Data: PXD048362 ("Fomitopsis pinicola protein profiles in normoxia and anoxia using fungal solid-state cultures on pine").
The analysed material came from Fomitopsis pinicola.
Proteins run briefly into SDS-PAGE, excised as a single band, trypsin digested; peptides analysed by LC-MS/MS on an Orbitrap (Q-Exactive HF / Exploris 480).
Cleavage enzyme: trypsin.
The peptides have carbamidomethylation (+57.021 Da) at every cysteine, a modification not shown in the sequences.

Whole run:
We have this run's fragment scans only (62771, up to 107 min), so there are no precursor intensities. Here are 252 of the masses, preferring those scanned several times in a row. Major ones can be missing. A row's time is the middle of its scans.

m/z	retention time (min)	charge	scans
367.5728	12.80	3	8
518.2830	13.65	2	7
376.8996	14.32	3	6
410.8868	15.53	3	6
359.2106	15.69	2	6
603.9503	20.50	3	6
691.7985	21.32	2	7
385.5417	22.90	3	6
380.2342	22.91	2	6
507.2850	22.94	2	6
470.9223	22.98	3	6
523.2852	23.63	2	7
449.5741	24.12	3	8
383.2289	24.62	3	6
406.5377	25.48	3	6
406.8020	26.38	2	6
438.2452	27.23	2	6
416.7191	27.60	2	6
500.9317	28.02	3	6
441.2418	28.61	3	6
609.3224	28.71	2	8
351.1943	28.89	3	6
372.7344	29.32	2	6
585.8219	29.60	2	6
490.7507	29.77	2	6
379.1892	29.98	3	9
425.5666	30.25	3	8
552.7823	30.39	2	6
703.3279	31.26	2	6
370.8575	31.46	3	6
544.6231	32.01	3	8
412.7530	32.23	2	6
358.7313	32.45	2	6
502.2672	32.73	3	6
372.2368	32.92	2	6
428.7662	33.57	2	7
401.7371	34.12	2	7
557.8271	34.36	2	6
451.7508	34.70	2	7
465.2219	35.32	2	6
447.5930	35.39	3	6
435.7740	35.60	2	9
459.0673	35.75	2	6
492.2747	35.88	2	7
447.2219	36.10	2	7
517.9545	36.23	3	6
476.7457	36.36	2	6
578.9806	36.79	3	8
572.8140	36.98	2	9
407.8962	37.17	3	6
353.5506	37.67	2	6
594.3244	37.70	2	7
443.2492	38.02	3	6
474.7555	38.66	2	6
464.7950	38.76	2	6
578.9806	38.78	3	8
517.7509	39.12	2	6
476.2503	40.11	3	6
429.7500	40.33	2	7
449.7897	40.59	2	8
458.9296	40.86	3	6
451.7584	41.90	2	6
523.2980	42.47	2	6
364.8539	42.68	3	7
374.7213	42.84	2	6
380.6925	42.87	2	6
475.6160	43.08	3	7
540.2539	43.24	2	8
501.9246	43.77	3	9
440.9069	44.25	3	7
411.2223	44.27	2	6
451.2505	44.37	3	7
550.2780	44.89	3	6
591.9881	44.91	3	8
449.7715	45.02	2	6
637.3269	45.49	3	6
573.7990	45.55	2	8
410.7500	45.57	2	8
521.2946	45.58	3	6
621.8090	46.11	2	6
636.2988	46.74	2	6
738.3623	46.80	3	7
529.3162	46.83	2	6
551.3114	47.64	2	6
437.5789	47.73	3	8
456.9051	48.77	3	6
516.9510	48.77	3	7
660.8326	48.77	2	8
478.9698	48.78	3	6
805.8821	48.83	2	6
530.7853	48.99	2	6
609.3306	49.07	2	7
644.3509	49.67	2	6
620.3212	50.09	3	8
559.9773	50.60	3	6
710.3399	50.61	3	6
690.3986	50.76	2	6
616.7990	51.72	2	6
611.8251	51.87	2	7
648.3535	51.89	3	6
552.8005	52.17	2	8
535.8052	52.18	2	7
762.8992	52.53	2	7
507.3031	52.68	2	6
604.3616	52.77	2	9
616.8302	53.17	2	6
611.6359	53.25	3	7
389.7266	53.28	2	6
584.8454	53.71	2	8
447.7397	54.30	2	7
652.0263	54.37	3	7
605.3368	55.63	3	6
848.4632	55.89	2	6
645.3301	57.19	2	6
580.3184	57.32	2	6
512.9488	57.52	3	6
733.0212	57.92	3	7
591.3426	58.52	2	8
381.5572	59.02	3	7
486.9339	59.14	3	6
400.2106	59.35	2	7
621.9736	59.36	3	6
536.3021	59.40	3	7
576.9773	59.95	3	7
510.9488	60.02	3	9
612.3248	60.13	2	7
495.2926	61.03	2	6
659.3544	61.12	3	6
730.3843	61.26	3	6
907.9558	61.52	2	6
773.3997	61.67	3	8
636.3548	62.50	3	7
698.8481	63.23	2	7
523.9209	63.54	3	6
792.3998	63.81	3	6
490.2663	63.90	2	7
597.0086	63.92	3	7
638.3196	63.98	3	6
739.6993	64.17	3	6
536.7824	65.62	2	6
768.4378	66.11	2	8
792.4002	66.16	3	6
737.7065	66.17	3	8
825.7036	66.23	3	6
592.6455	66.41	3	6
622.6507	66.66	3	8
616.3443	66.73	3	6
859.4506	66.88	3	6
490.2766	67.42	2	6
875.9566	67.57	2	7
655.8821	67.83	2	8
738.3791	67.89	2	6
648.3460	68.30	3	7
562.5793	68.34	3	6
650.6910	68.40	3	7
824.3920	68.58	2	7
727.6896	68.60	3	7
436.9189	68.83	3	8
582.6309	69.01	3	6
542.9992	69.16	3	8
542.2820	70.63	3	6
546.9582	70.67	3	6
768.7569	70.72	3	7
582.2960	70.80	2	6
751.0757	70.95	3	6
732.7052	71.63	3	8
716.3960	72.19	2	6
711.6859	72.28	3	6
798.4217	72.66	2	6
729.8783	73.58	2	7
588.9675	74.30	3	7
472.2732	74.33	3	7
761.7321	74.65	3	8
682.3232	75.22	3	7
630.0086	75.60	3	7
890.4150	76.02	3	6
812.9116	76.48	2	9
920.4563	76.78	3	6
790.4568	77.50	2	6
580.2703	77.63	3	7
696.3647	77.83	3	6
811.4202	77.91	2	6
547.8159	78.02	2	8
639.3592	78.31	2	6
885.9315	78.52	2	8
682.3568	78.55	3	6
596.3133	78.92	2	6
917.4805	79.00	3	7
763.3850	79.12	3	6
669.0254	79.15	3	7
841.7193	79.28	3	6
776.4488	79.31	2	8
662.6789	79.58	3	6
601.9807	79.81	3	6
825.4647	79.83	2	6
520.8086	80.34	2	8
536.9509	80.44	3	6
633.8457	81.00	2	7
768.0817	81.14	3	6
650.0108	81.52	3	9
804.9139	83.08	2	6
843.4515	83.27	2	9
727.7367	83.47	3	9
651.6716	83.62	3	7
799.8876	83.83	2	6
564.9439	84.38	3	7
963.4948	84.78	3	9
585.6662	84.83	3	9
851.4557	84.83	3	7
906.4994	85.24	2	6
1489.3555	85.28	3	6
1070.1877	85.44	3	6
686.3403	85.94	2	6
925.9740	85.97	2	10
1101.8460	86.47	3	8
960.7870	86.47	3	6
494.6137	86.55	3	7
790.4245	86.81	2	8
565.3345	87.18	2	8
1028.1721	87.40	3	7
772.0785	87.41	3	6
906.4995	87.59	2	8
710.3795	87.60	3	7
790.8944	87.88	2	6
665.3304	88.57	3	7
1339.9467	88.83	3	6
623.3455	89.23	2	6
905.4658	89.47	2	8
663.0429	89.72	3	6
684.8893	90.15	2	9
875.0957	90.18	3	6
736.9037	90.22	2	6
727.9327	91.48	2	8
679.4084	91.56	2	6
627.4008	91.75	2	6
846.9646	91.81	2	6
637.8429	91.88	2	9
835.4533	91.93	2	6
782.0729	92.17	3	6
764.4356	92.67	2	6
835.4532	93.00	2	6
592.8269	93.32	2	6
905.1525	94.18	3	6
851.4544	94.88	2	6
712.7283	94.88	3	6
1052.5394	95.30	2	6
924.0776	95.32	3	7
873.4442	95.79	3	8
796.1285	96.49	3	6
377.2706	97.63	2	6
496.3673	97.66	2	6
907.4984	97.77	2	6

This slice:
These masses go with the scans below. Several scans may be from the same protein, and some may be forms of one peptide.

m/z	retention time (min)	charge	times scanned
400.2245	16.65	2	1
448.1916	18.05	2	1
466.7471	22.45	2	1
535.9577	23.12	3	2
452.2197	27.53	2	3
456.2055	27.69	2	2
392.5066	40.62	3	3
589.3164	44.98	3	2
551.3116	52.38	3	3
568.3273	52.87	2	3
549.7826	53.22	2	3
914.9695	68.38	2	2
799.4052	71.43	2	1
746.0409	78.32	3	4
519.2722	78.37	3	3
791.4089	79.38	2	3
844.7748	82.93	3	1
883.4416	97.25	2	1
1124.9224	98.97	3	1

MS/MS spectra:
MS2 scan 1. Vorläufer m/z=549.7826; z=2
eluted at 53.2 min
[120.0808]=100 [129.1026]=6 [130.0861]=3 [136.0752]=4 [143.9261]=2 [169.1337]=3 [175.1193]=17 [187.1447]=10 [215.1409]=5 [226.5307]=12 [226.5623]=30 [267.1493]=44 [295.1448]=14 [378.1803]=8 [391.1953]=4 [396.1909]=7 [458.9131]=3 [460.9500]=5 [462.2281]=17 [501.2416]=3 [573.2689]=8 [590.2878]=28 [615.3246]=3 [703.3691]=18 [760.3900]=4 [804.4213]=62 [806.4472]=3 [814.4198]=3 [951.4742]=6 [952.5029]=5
Peak assignments: y(1) at 175.12; y(3) at 391.20; y(4) at 462.23; y(5) at 590.29; y(6) at 703.37; y(7) at 804.42; y(8) at 951.47; b(2) at 295.14; b(3) at 396.19; y(5)-NH3 at 573.27; b(3)-H2O at 378.18; a(2) at 267.15; immonium F at 120.08
Possible peptides:
1. FFTLQATDR: 99%
Source protein: Profilin (FOMPIDRAFT_1021623, S8G3B7, Fomitopsis schrenkii)

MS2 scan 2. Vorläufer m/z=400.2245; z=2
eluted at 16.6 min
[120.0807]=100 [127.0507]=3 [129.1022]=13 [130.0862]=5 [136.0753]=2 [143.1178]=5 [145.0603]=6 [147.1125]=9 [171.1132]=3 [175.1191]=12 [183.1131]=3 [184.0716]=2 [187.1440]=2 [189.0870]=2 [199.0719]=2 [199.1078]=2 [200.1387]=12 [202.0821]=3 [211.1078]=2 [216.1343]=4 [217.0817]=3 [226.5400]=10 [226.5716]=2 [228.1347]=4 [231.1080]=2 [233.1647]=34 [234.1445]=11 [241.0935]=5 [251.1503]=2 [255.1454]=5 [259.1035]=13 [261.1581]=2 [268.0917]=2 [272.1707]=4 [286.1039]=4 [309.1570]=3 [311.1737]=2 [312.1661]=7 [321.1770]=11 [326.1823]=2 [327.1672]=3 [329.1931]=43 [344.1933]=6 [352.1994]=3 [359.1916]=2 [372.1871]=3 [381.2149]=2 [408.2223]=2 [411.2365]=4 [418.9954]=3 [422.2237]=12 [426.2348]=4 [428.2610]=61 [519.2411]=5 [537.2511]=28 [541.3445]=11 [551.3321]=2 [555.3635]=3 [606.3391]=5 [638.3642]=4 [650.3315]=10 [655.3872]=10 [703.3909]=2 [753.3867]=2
Peak assignments: y(1) at 175.12; y(2) at 272.17; y(3) at 329.19; y(4) at 428.26; y(5) at 541.34; y(6) at 655.39; b(2) at 145.06; b(3) at 259.10; b(4) at 372.19; y(2)-NH3 at 255.15; y(3)-NH3 at 312.17; y(4)-NH3 at 411.24; y(6)-NH3 at 638.36; b(2)-H2O at 127.05; b(3)-H2O at 241.09; a(3) at 231.11; a(4) at 344.19
Possible peptides:
1. GSNIVGPR: 99%
Source protein: Bicupin oxalate decarboxylase/oxidase (FOMPIDRAFT_130834, S8DYG2, Fomitopsis schrenkii)
Probably co-isolated: FIDTSSK (2+), giving y(1) at 147.11; y(2) at 234.14; b(2) at 261.16; y(3) at 321.18; y(4) at 422.22; y(5) at 537.25; y(6) at 650.33

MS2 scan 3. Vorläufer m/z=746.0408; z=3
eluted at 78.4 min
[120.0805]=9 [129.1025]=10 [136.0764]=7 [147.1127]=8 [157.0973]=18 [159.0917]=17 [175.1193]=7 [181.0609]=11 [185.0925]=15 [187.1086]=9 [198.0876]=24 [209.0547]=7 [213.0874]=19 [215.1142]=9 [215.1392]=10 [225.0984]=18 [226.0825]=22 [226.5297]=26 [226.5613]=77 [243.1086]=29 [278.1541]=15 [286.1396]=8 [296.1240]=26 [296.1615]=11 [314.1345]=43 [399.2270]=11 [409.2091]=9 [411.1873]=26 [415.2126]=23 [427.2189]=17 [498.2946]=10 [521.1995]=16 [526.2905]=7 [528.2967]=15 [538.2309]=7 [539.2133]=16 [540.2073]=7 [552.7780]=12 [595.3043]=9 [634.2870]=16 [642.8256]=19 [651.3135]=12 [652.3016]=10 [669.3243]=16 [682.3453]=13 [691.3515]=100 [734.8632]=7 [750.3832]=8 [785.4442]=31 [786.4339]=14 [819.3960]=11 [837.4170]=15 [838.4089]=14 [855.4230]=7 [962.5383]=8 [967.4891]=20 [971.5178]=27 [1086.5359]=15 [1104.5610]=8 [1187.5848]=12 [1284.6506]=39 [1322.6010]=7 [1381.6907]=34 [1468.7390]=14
Peak assignments: y(1) at 147.11; y(2) at 278.15; y(3) at 415.21; y(4) at 528.30; y(7) at 785.44; y(8) at 971.52; y(9) at 1086.54; y(10) at 1187.58; y(11) at 1284.65; y(11)++ at 642.83; y(12) at 1381.69; y(12)++ at 691.35; y(13) at 1468.74; y(13)++ at 734.86; b(2) at 243.11; b(6) at 669.32; b(8) at 855.42; y(1)-H2O at 129.10; y(12)-H2O++ at 682.35; b(2)-H2O at 225.10; b(2)-NH3 at 226.08; b(5)-H2O at 538.23; b(5)-NH3 at 539.21; b(6)-H2O at 651.31; b(6)-NH3 at 652.30; b(7)-H2O at 750.38; b(8)-H2O at 837.42; b(8)-NH3 at 838.41; a(2) at 215.11; internal SP-CO at 157.10; internal SP at 185.09; internal VS at 187.11; internal PD at 213.09; internal TI at 215.14; internal PDT-H2O at 296.12; internal PPT at 296.16; internal PDT at 314.13; internal PPTD at 411.19; internal PDTI at 427.22; internal PDTIV at 526.29; immonium W at 159.09
Possible peptides:
1. QNPDTIVSPPTDWGTVLHMK: 99%
Source protein: Bicupin oxalate decarboxylase/oxidase (FOMPIDRAFT_130834, S8DYG2, Fomitopsis schrenkii)

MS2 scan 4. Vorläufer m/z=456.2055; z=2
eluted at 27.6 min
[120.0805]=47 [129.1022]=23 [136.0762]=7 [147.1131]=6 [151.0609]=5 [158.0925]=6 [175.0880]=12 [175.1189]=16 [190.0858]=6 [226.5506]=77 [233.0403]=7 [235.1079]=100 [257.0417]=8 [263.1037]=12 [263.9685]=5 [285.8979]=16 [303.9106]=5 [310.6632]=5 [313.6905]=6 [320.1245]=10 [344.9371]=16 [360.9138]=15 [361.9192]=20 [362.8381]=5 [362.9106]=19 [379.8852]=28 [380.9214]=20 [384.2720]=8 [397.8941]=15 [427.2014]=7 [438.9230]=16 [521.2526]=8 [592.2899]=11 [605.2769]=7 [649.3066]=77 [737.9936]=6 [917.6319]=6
Peak assignments: y(1) at 175.12; y(4) at 521.25; y(5) at 592.29; y(6) at 649.31; b(2) at 263.10; b(3) at 320.12; y(1)-NH3 at 158.09; a(2) at 235.11; immonium F at 120.08
Possible peptides:
1. DFGATNMR: 95%
Source protein: Bicupin oxalate decarboxylase/oxidase (FOMPIDRAFT_130834, S8DYG2, Fomitopsis schrenkii)

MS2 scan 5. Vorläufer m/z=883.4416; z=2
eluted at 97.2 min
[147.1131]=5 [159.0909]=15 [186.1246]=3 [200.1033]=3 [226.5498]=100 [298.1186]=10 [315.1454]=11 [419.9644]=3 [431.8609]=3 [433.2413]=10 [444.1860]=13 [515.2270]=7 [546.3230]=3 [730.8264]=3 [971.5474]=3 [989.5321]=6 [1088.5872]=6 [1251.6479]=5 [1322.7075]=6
Peak assignments: y(1) at 147.11; y(4) at 433.24; y(5) at 546.32; y(9) at 989.53; y(10) at 1088.59; y(11) at 1251.65; y(12) at 1322.71; b(3) at 444.19; b(4) at 515.23; b(2)-H2O at 298.12; internal QA at 200.10; internal WQ at 315.15; immonium W at 159.09
Possible peptides:
1. [+42.0106]-SWQAYVDTNLIGTQK: 99%
Source protein: Profilin (FOMPIDRAFT_1021623, S8G3B7, Fomitopsis schrenkii)

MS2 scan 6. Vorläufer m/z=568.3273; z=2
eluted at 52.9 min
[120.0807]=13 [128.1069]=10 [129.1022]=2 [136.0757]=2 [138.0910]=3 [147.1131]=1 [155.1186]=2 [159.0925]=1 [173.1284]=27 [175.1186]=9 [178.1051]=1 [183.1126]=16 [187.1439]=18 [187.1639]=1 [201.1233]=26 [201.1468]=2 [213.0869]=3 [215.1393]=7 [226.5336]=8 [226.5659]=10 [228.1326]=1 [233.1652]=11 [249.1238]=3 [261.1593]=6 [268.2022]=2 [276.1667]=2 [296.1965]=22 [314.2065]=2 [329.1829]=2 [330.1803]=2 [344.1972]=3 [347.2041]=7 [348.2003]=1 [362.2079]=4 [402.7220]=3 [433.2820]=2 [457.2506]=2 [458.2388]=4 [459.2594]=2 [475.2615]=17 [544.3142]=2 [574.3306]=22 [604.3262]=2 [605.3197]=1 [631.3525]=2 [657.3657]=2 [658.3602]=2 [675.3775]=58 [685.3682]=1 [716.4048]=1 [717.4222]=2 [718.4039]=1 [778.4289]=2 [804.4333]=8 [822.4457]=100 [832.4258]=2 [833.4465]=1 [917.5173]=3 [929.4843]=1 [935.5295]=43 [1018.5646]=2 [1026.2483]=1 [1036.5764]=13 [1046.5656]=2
Peak assignments: y(1) at 175.12; y(2) at 276.17; y(3) at 347.20; y(4) at 475.26; y(5) at 574.33; y(6) at 675.38; y(7) at 822.45; y(8) at 935.53; y(9) at 1036.58; b(2) at 201.12; b(3) at 314.21; y(3)-NH3 at 330.18; y(4)-H2O at 457.25; y(4)-NH3 at 458.24; y(6)-H2O at 657.37; y(7)-H2O at 804.43; y(7)-H2O++ at 402.72; y(8)-H2O at 917.52; y(8)-H2O++ at 459.26; y(9)-H2O at 1018.56; b(2)-H2O at 183.11; b(3)-H2O at 296.20; b(5)-H2O at 544.31; a(2) at 173.13; internal TI-CO at 187.14; internal TI at 215.14; internal VQ at 228.13; internal IF-CO at 233.17; internal FT at 249.12; internal IF at 261.16; internal TVQ at 329.18; internal TIF-H2O at 344.20; internal TIF at 362.21; immonium F at 120.08
Possible peptides:
1. VTIFTVQATR: 99%
Source protein: Bicupin oxalate decarboxylase/oxidase (FOMPIDRAFT_130834, S8DYG2, Fomitopsis schrenkii)

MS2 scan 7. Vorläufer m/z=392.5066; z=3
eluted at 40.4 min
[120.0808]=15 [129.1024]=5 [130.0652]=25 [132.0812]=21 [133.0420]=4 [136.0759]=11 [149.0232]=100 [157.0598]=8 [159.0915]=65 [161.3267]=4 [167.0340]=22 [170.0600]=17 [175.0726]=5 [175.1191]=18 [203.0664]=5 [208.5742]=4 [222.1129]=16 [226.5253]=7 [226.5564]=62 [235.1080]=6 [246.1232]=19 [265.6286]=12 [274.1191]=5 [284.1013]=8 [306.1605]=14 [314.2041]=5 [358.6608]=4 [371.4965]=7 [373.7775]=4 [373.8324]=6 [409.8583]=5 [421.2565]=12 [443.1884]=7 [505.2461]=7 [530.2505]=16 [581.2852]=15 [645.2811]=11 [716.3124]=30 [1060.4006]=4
Peak assignments: y(1) at 175.12; y(2) at 306.16; y(3)++ at 222.11; y(4) at 530.25; y(4)++ at 265.63; y(5) at 645.28; y(6) at 716.31; y(6)++ at 358.66; b(2) at 274.12; y(7)-NH3++ at 443.19; a(2) at 246.12; immonium W at 159.09
Possible peptides:
1. WSWADSHMR: 99%
Source protein: Bicupin oxalate decarboxylase/oxidase (FOMPIDRAFT_130834, S8DYG2, Fomitopsis schrenkii)

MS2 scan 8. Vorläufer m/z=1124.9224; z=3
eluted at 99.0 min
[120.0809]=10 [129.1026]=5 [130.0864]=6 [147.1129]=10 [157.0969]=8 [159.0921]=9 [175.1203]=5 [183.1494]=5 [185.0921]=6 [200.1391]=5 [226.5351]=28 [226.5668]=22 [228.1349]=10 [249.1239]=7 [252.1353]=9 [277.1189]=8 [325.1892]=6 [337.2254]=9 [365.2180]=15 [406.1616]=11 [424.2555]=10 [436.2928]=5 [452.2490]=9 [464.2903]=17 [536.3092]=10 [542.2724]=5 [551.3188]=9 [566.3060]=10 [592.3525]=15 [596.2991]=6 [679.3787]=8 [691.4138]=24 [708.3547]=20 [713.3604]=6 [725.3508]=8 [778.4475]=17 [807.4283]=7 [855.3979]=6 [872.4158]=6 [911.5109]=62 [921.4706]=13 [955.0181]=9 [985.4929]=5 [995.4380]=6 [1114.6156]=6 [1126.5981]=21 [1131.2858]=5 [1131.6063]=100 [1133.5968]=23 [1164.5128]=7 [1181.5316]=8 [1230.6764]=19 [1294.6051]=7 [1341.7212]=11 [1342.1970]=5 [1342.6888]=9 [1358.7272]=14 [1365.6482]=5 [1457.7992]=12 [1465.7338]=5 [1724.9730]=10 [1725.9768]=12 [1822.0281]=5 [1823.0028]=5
Peak assignments: y(1) at 147.11; y(4) at 536.31; y(6) at 708.35; y(7) at 807.43; y(8) at 921.47; y(10) at 1131.61; y(10)++ at 566.31; y(11) at 1230.68; y(12) at 1358.73; y(13) at 1457.80; y(16) at 1724.97; y(17) at 1822.03; y(17)++ at 911.51; y(18)++ at 955.02; b(2) at 277.12; b(3) at 406.16; b(8) at 995.44; b(9) at 1181.53; b(10) at 1294.61; b(11) at 1365.65; y(1)-H2O at 129.10; y(1)-NH3 at 130.09; y(12)-NH3 at 1341.72; b(9)-NH3 at 1164.51; a(2) at 249.12; internal VG at 157.10; internal SP at 185.09; internal LN-CO at 200.14; internal LN at 228.13; internal PPG at 252.14; internal QVP at 325.19; internal PPGL at 365.22; internal VQVP at 424.26; internal PPGLV at 464.29; internal LNQW at 542.27; immonium F at 120.08; immonium W at 159.09; y(16) isotope at 1725.98
Possible peptides:
1. FEEFSLNQWLAVSPPGLVQVPLNVGDEFIK: 99%
Source protein: Bicupin oxalate decarboxylase/oxidase (FOMPIDRAFT_130834, S8DYG2, Fomitopsis schrenkii)

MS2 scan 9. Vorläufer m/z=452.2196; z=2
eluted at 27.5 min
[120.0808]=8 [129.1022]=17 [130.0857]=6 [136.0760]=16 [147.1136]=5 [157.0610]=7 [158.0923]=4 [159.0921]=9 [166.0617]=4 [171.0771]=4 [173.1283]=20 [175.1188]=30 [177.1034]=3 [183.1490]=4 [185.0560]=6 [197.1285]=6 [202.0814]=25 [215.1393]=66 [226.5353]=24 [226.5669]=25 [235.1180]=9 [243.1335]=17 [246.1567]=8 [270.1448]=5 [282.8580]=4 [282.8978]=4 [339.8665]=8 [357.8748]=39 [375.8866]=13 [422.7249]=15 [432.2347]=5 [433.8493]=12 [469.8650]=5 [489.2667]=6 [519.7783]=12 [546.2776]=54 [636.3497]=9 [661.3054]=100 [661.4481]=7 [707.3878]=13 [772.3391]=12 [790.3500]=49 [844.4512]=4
Peak assignments: y(1) at 175.12; y(2) at 246.16; y(3) at 432.23; y(5) at 546.28; y(6) at 661.31; y(7) at 790.35; b(2) at 243.13; y(1)-NH3 at 158.09; y(7)-H2O at 772.34; a(2) at 215.14; immonium W at 159.09
Possible peptides:
1. LEDGGWAR: 99%
Source protein: Bicupin oxalate decarboxylase/oxidase (FOMPIDRAFT_130834, S8DYG2, Fomitopsis schrenkii)

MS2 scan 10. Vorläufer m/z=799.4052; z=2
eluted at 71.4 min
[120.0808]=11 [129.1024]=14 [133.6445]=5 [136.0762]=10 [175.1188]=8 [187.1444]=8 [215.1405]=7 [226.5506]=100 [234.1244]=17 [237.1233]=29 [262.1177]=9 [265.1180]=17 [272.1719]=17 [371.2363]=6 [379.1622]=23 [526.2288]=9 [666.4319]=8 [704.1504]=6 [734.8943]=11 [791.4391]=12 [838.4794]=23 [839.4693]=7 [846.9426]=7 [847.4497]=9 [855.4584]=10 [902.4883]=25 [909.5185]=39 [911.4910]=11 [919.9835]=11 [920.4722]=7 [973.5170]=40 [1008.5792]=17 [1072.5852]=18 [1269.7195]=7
Peak assignments: y(1) at 175.12; y(2) at 272.17; y(3) at 371.24; y(8) at 902.49; y(9) at 973.52; y(10) at 1072.59; b(2) at 265.12; b(3) at 379.16; b(4) at 526.23; y(6)-CH4SO at 666.43; y(8)-CH4SO at 838.48; y(9)-CH4SO at 909.52; y(10)-CH4SO at 1008.58; a(2) at 237.12; immonium F at 120.08; immonium Y at 136.08
Possible peptides:
1. TYNFVAGDVM[+15.9949]IVPR: 99%
Source protein: Bicupin oxalate decarboxylase/oxidase (FOMPIDRAFT_130834, S8DYG2, Fomitopsis schrenkii)

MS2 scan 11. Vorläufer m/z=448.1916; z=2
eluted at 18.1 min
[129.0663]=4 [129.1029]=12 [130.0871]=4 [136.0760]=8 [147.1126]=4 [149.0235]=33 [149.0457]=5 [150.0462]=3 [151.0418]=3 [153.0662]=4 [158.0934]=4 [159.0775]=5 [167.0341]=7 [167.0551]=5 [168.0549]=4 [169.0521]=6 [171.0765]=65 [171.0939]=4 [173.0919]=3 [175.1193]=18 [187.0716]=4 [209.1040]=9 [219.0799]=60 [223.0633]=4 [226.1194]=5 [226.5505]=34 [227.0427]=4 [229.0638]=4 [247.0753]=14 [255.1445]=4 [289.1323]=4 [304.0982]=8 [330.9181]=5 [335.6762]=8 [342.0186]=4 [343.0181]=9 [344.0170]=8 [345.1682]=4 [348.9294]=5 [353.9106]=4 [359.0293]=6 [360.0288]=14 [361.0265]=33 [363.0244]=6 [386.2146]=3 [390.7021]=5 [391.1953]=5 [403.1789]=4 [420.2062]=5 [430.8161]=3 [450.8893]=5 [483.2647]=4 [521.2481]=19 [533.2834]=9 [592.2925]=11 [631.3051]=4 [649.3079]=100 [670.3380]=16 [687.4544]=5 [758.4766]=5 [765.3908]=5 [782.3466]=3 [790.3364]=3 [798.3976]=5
Peak assignments: y(1) at 175.12; y(3) at 420.21; y(4) at 521.25; y(5) at 592.29; y(6) at 649.31; b(2) at 247.08; b(3) at 304.10; y(1)-NH3 at 158.09; y(2)-NH3 at 289.13; y(3)-NH3 at 403.18; y(6)-H2O at 631.31; b(2)-H2O at 229.06; a(2) at 219.08
Possible peptides:
1. DMGATNMR: 99%
Source protein: a variant or close relative of Bicupin oxalate decarboxylase/oxidase (FOMPIDRAFT_130834, S8DYG2, Fomitopsis schrenkii)

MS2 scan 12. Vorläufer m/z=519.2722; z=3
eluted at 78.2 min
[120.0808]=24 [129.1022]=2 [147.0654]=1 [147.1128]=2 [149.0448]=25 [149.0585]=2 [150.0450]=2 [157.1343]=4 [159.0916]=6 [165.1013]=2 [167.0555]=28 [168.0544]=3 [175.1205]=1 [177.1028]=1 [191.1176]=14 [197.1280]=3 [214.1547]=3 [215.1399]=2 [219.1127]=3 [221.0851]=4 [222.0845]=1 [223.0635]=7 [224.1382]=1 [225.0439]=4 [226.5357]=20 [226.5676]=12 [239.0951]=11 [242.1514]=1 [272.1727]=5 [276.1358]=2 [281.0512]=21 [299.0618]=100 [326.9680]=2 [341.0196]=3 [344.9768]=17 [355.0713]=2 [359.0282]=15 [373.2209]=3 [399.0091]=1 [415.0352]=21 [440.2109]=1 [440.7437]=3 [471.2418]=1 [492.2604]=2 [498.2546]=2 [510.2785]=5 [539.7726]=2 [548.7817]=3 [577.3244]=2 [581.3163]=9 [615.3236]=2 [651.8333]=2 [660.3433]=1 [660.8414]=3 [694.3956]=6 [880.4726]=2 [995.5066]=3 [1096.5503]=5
Peak assignments: y(1) at 175.12; y(2) at 272.17; y(3) at 373.22; y(4) at 510.28; y(5) at 581.32; y(6) at 694.40; y(7) at 880.47; y(7)++ at 440.74; y(8) at 995.51; y(8)++ at 498.25; y(9) at 1096.55; y(9)++ at 548.78; b(2) at 219.11; y(4)-H2O at 492.26; y(9)-H2O++ at 539.77; y(11)-H2O++ at 660.34; y(11)-NH3++ at 660.84; a(2) at 191.12; immonium F at 120.08; immonium W at 159.09
Possible peptides:
1. AFQLTDWLAHTPR: 99%
Source protein: Bicupin oxalate decarboxylase/oxidase (FOMPIDRAFT_130834, S8DYG2, Fomitopsis schrenkii)

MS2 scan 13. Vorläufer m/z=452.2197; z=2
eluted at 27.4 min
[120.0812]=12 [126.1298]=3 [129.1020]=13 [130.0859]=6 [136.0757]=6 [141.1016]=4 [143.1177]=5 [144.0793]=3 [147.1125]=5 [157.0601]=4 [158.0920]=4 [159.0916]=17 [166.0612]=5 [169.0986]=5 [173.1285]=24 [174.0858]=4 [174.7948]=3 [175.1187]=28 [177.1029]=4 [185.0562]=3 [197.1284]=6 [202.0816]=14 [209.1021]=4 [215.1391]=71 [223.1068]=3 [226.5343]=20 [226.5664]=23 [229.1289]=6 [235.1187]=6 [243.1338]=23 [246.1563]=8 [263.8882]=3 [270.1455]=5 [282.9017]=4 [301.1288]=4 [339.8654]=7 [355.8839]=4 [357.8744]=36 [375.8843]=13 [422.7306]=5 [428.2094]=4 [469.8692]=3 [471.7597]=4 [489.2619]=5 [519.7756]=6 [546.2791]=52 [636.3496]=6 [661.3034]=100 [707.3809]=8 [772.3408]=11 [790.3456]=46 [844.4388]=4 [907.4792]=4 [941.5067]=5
The same precursor as scan 9 and at about the same time. Recurring here: scan 9's b(2), y(1), y(2), y(5), y(6) and y(7).
Peak assignments: y(1) at 175.12; y(2) at 246.16; y(4) at 489.26; y(5) at 546.28; y(6) at 661.30; y(7) at 790.35; b(2) at 243.13; y(1)-NH3 at 158.09; y(2)-NH3 at 229.13; y(7)-H2O at 772.34; a(2) at 215.14; internal GGW at 301.13; immonium W at 159.09
Possible peptides:
1. LEDGGWAR: 99%
Source protein: Bicupin oxalate decarboxylase/oxidase (FOMPIDRAFT_130834, S8DYG2, Fomitopsis schrenkii)

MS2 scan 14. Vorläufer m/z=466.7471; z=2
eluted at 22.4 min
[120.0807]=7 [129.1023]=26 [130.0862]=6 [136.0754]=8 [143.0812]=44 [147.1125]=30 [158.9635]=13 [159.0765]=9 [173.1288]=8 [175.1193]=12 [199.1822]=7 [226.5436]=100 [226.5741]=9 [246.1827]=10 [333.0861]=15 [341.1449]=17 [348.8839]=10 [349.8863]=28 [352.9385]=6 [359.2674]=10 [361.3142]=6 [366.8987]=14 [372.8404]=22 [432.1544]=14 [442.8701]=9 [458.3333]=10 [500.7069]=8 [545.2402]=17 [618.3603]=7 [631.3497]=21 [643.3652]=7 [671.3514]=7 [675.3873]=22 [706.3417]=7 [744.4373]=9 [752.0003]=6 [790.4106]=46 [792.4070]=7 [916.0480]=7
Peak assignments: y(1) at 147.11; y(2) at 246.18; y(3) at 359.27; y(4) at 458.33; y(5) at 618.36; y(6) at 675.39; y(7) at 790.41; b(2) at 143.08; y(1)-H2O at 129.10; y(1)-NH3 at 130.09; internal DGC at 333.09; internal DGCV at 432.15
Possible peptides:
1. AADGCVLVK: 99%
Source protein: Profilin (FOMPIDRAFT_1021623, S8G3B7, Fomitopsis schrenkii)

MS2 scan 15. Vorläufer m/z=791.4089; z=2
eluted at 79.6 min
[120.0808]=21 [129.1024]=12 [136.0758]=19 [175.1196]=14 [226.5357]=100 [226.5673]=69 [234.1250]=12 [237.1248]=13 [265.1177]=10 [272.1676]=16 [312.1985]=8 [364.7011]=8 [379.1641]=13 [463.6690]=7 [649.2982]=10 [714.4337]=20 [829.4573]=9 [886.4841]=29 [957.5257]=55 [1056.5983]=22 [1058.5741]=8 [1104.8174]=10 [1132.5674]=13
Relative to scan 10, this peptide measures about 15.99 Da lighter. Recurring here: scan 10's b(2), b(3), y(1) and y(2). Shifted by that mass: scan 10's y(8) to 886.48, y(9) to 957.53, y(10) to 1056.60.
Peak assignments: y(1) at 175.12; y(2) at 272.17; y(6) at 714.43; y(7) at 829.46; y(8) at 886.48; y(9) at 957.53; y(10) at 1056.60; b(2) at 265.12; b(3) at 379.16; a(2) at 237.12; immonium F at 120.08; immonium Y at 136.08
Possible peptides:
1. TYNFVAGDVMIVPR: 99%
Source protein: Bicupin oxalate decarboxylase/oxidase (FOMPIDRAFT_130834, S8DYG2, Fomitopsis schrenkii)

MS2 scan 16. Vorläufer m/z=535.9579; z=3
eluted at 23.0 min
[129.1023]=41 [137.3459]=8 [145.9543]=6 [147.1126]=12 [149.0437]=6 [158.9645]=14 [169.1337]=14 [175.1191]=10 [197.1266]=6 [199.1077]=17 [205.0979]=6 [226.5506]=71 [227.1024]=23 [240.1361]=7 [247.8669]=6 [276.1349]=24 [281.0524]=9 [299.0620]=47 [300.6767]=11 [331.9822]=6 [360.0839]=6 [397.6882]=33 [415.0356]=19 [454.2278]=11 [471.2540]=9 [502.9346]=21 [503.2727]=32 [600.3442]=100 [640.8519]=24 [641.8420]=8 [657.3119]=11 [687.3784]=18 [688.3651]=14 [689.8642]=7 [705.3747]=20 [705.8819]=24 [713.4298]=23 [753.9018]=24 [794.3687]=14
Peak assignments: y(1) at 147.11; y(5) at 600.34; y(5)++ at 300.68; y(6) at 713.43; y(11)++ at 640.85; y(12)++ at 705.37; y(13)++ at 753.90; y(13)+++ at 502.93; b(2) at 197.13; y(1)-H2O at 129.10; a(2) at 169.13; internal PESTLE at 657.31; y(13)+++ isotope at 503.27; y(12)++ isotope at 705.88
Possible peptides:
1. VPESTLEHLPAREK: 90%
Source protein: Bicupin oxalate decarboxylase/oxidase (FOMPIDRAFT_130834, S8DYG2, Fomitopsis schrenkii)

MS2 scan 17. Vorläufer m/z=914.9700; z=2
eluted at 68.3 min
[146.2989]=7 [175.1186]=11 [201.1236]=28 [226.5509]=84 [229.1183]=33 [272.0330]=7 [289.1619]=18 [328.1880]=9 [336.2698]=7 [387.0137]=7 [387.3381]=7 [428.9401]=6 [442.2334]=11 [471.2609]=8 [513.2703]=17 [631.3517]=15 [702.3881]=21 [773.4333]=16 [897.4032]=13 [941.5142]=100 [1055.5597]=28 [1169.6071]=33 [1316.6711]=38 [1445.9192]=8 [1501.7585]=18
Peak assignments: y(1) at 175.12; y(6) at 631.35; y(7) at 702.39; y(8) at 773.43; y(10) at 941.51; y(10)++ at 471.26; y(11) at 1055.56; y(12) at 1169.61; y(13) at 1316.67; y(15) at 1501.76; b(2) at 229.12; b(3) at 328.19; b(4) at 442.23; b(5) at 513.27; a(2) at 201.12
Possible peptides:
1. DIVNAFNNPAAAQASGIR: 99%
Source protein: Profilin (FOMPIDRAFT_1021623, S8G3B7, Fomitopsis schrenkii)

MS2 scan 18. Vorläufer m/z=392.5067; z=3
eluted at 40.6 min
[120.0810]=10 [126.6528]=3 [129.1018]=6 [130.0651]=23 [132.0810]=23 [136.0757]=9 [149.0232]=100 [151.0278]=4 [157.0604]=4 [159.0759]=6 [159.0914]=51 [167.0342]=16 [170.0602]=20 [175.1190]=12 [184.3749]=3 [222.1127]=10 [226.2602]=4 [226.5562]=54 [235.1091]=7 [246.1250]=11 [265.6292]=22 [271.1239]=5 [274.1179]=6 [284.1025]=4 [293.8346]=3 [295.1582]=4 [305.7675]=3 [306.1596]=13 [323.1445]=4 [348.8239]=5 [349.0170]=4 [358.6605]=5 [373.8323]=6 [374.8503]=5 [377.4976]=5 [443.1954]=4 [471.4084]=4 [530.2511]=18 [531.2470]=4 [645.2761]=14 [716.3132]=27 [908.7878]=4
Same precursor as scan 7 and at about the same time. Shared peaks include that scan's y(1), y(2), y(3)++, y(4), y(4)++, y(5), y(6) and y(6)++.
Peak assignments: y(1) at 175.12; y(2) at 306.16; y(3)++ at 222.11; y(4) at 530.25; y(4)++ at 265.63; y(5) at 645.28; y(5)++ at 323.14; y(6) at 716.31; y(6)++ at 358.66; b(2) at 274.12; a(2) at 246.13; immonium W at 159.09
Possible peptides:
1. WSWADSHMR: 99%
Source protein: Bicupin oxalate decarboxylase/oxidase (FOMPIDRAFT_130834, S8DYG2, Fomitopsis schrenkii)

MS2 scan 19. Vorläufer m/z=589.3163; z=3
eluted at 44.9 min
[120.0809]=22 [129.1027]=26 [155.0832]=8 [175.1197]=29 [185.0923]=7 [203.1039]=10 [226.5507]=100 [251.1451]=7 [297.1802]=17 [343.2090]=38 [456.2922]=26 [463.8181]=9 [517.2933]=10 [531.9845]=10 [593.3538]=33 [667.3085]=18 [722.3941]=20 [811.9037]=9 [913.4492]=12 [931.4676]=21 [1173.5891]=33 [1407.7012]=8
Peak assignments: y(1) at 175.12; y(3) at 343.21; y(4) at 456.29; y(5) at 593.35; y(5)++ at 297.18; y(6) at 722.39; b(4) at 517.29; b(8) at 931.47; b(10) at 1173.59; b(8)-H2O at 913.45; immonium F at 120.08
Possible peptides:
1. NFRVPESTLEHLPAR: 99%
Source protein: Bicupin oxalate decarboxylase/oxidase (FOMPIDRAFT_130834, S8DYG2, Fomitopsis schrenkii)

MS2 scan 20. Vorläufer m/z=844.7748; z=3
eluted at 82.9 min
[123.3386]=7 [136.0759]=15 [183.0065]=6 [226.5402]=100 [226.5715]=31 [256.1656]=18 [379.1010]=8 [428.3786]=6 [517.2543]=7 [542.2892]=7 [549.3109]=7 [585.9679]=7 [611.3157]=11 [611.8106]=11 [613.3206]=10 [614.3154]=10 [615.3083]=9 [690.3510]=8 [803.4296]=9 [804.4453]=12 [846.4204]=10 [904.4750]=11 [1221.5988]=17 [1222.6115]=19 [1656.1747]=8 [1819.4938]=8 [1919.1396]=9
Peak assignments: y(6) at 690.35; y(7) at 803.43; y(8) at 904.48; y(11) at 1221.60; y(11)++ at 611.32; b(3) at 256.17; y(24)-NH3++ at 1222.61; immonium Y at 136.08
Possible peptides:
1. AAIIGLQGGVWASSPGYTLSAQEQK: 60%
Source protein: Profilin (FOMPIDRAFT_1021623, S8G3B7, Fomitopsis schrenkii), if the peptide is right

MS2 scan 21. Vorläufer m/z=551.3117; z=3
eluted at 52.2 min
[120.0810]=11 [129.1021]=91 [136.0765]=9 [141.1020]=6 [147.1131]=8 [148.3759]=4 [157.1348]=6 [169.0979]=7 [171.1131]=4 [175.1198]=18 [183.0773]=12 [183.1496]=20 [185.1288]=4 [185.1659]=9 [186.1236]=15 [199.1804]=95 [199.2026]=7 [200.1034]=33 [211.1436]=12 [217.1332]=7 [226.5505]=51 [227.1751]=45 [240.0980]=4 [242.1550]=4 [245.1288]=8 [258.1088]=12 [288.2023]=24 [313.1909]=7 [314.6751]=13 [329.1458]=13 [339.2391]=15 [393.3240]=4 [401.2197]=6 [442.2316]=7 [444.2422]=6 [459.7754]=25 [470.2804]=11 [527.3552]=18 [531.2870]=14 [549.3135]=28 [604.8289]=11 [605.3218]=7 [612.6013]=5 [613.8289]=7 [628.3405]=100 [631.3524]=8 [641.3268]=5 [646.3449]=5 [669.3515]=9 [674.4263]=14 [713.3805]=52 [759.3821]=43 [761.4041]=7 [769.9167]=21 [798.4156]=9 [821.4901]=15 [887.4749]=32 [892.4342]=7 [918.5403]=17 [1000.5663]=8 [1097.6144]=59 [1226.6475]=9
Peak assignments: y(1) at 175.12; y(2) at 288.20; y(5) at 531.29; y(6) at 628.34; y(6)++ at 314.68; y(7) at 759.38; y(8) at 887.47; y(8)++ at 444.24; y(9) at 1000.57; y(10) at 1097.61; y(10)++ at 549.31; y(11) at 1226.65; y(11)++ at 613.83; y(13)++ at 713.38; y(14)++ at 769.92; b(2) at 227.18; y(11)-H2O++ at 604.83; y(11)-NH3++ at 605.32; y(12)-NH3++ at 669.35; y(14)-NH3++ at 761.40; a(2) at 199.18; internal LA-CO at 157.13; internal PI-CO at 183.15; internal LA at 185.13; internal AQ at 200.10; internal PI at 211.14; internal QE-H2O at 240.10; internal QE at 258.11; internal AQE at 329.15; internal PIK at 339.24; internal LAQE at 442.23; internal PIKM at 470.28
Possible peptides:
1. LLAQEPIKMPGGEIR: 99%
Source protein: Bicupin oxalate decarboxylase/oxidase (FOMPIDRAFT_130834, S8DYG2, Fomitopsis schrenkii)

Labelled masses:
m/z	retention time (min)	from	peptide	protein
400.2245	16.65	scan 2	GSNIVGPR	Bicupin oxalate decarboxylase/oxidase (S8DYG2)
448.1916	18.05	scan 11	DMGATNMR	a variant or close relative of Bicupin oxalate decarboxylase/oxidase (S8DYG2)
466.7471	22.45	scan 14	AADGCVLVK	Profilin (S8G3B7)
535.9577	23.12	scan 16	VPESTLEHLPAREK	Bicupin oxalate decarboxylase/oxidase (S8DYG2)
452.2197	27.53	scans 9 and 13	LEDGGWAR	Bicupin oxalate decarboxylase/oxidase (S8DYG2)
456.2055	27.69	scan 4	DFGATNMR	Bicupin oxalate decarboxylase/oxidase (S8DYG2)
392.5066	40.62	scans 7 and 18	WSWADSHMR	Bicupin oxalate decarboxylase/oxidase (S8DYG2)
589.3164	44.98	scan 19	NFRVPESTLEHLPAR	Bicupin oxalate decarboxylase/oxidase (S8DYG2)
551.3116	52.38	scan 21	LLAQEPIKMPGGEIR	Bicupin oxalate decarboxylase/oxidase (S8DYG2)
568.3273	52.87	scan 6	VTIFTVQATR	Bicupin oxalate decarboxylase/oxidase (S8DYG2)
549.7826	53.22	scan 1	FFTLQATDR	Profilin (S8G3B7)
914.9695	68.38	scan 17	DIVNAFNNPAAAQASGIR	Profilin (S8G3B7)
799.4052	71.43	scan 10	TYNFVAGDVM[+15.9949]IVPR	Bicupin oxalate decarboxylase/oxidase (S8DYG2)
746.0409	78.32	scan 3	QNPDTIVSPPTDWGTVLHMK	Bicupin oxalate decarboxylase/oxidase (S8DYG2)
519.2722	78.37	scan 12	AFQLTDWLAHTPR	Bicupin oxalate decarboxylase/oxidase (S8DYG2)
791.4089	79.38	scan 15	TYNFVAGDVMIVPR	Bicupin oxalate decarboxylase/oxidase (S8DYG2)
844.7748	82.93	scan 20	AAIIGLQGGVWASSPGYTLSAQEQK (uncertain)	Profilin (S8G3B7), if the peptide is right
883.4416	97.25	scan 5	[+42.0106]-SWQAYVDTNLIGTQK	Profilin (S8G3B7)
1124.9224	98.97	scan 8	FEEFSLNQWLAVSPPGLVQVPLNVGDEFIK	Bicupin oxalate decarboxylase/oxidase (S8DYG2)

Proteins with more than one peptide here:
- Scans 1, 5, 14 and 17: 4 peptides of Profilin (FOMPIDRAFT_1021623, S8G3B7, Fomitopsis schrenkii). These scans cover residues 2-16, 45-62, 68-76 and 83-91 of its 126 residues. Scan 20 may belong here too.
- Scans 2, 3, 4, 6, 7, 8, 9, 10, 11, 12, 13, 15, 16, 18, 19 and 21: 13 peptides of Bicupin oxalate decarboxylase/oxidase (FOMPIDRAFT_130834, S8DYG2, Fomitopsis schrenkii) or of its close relatives.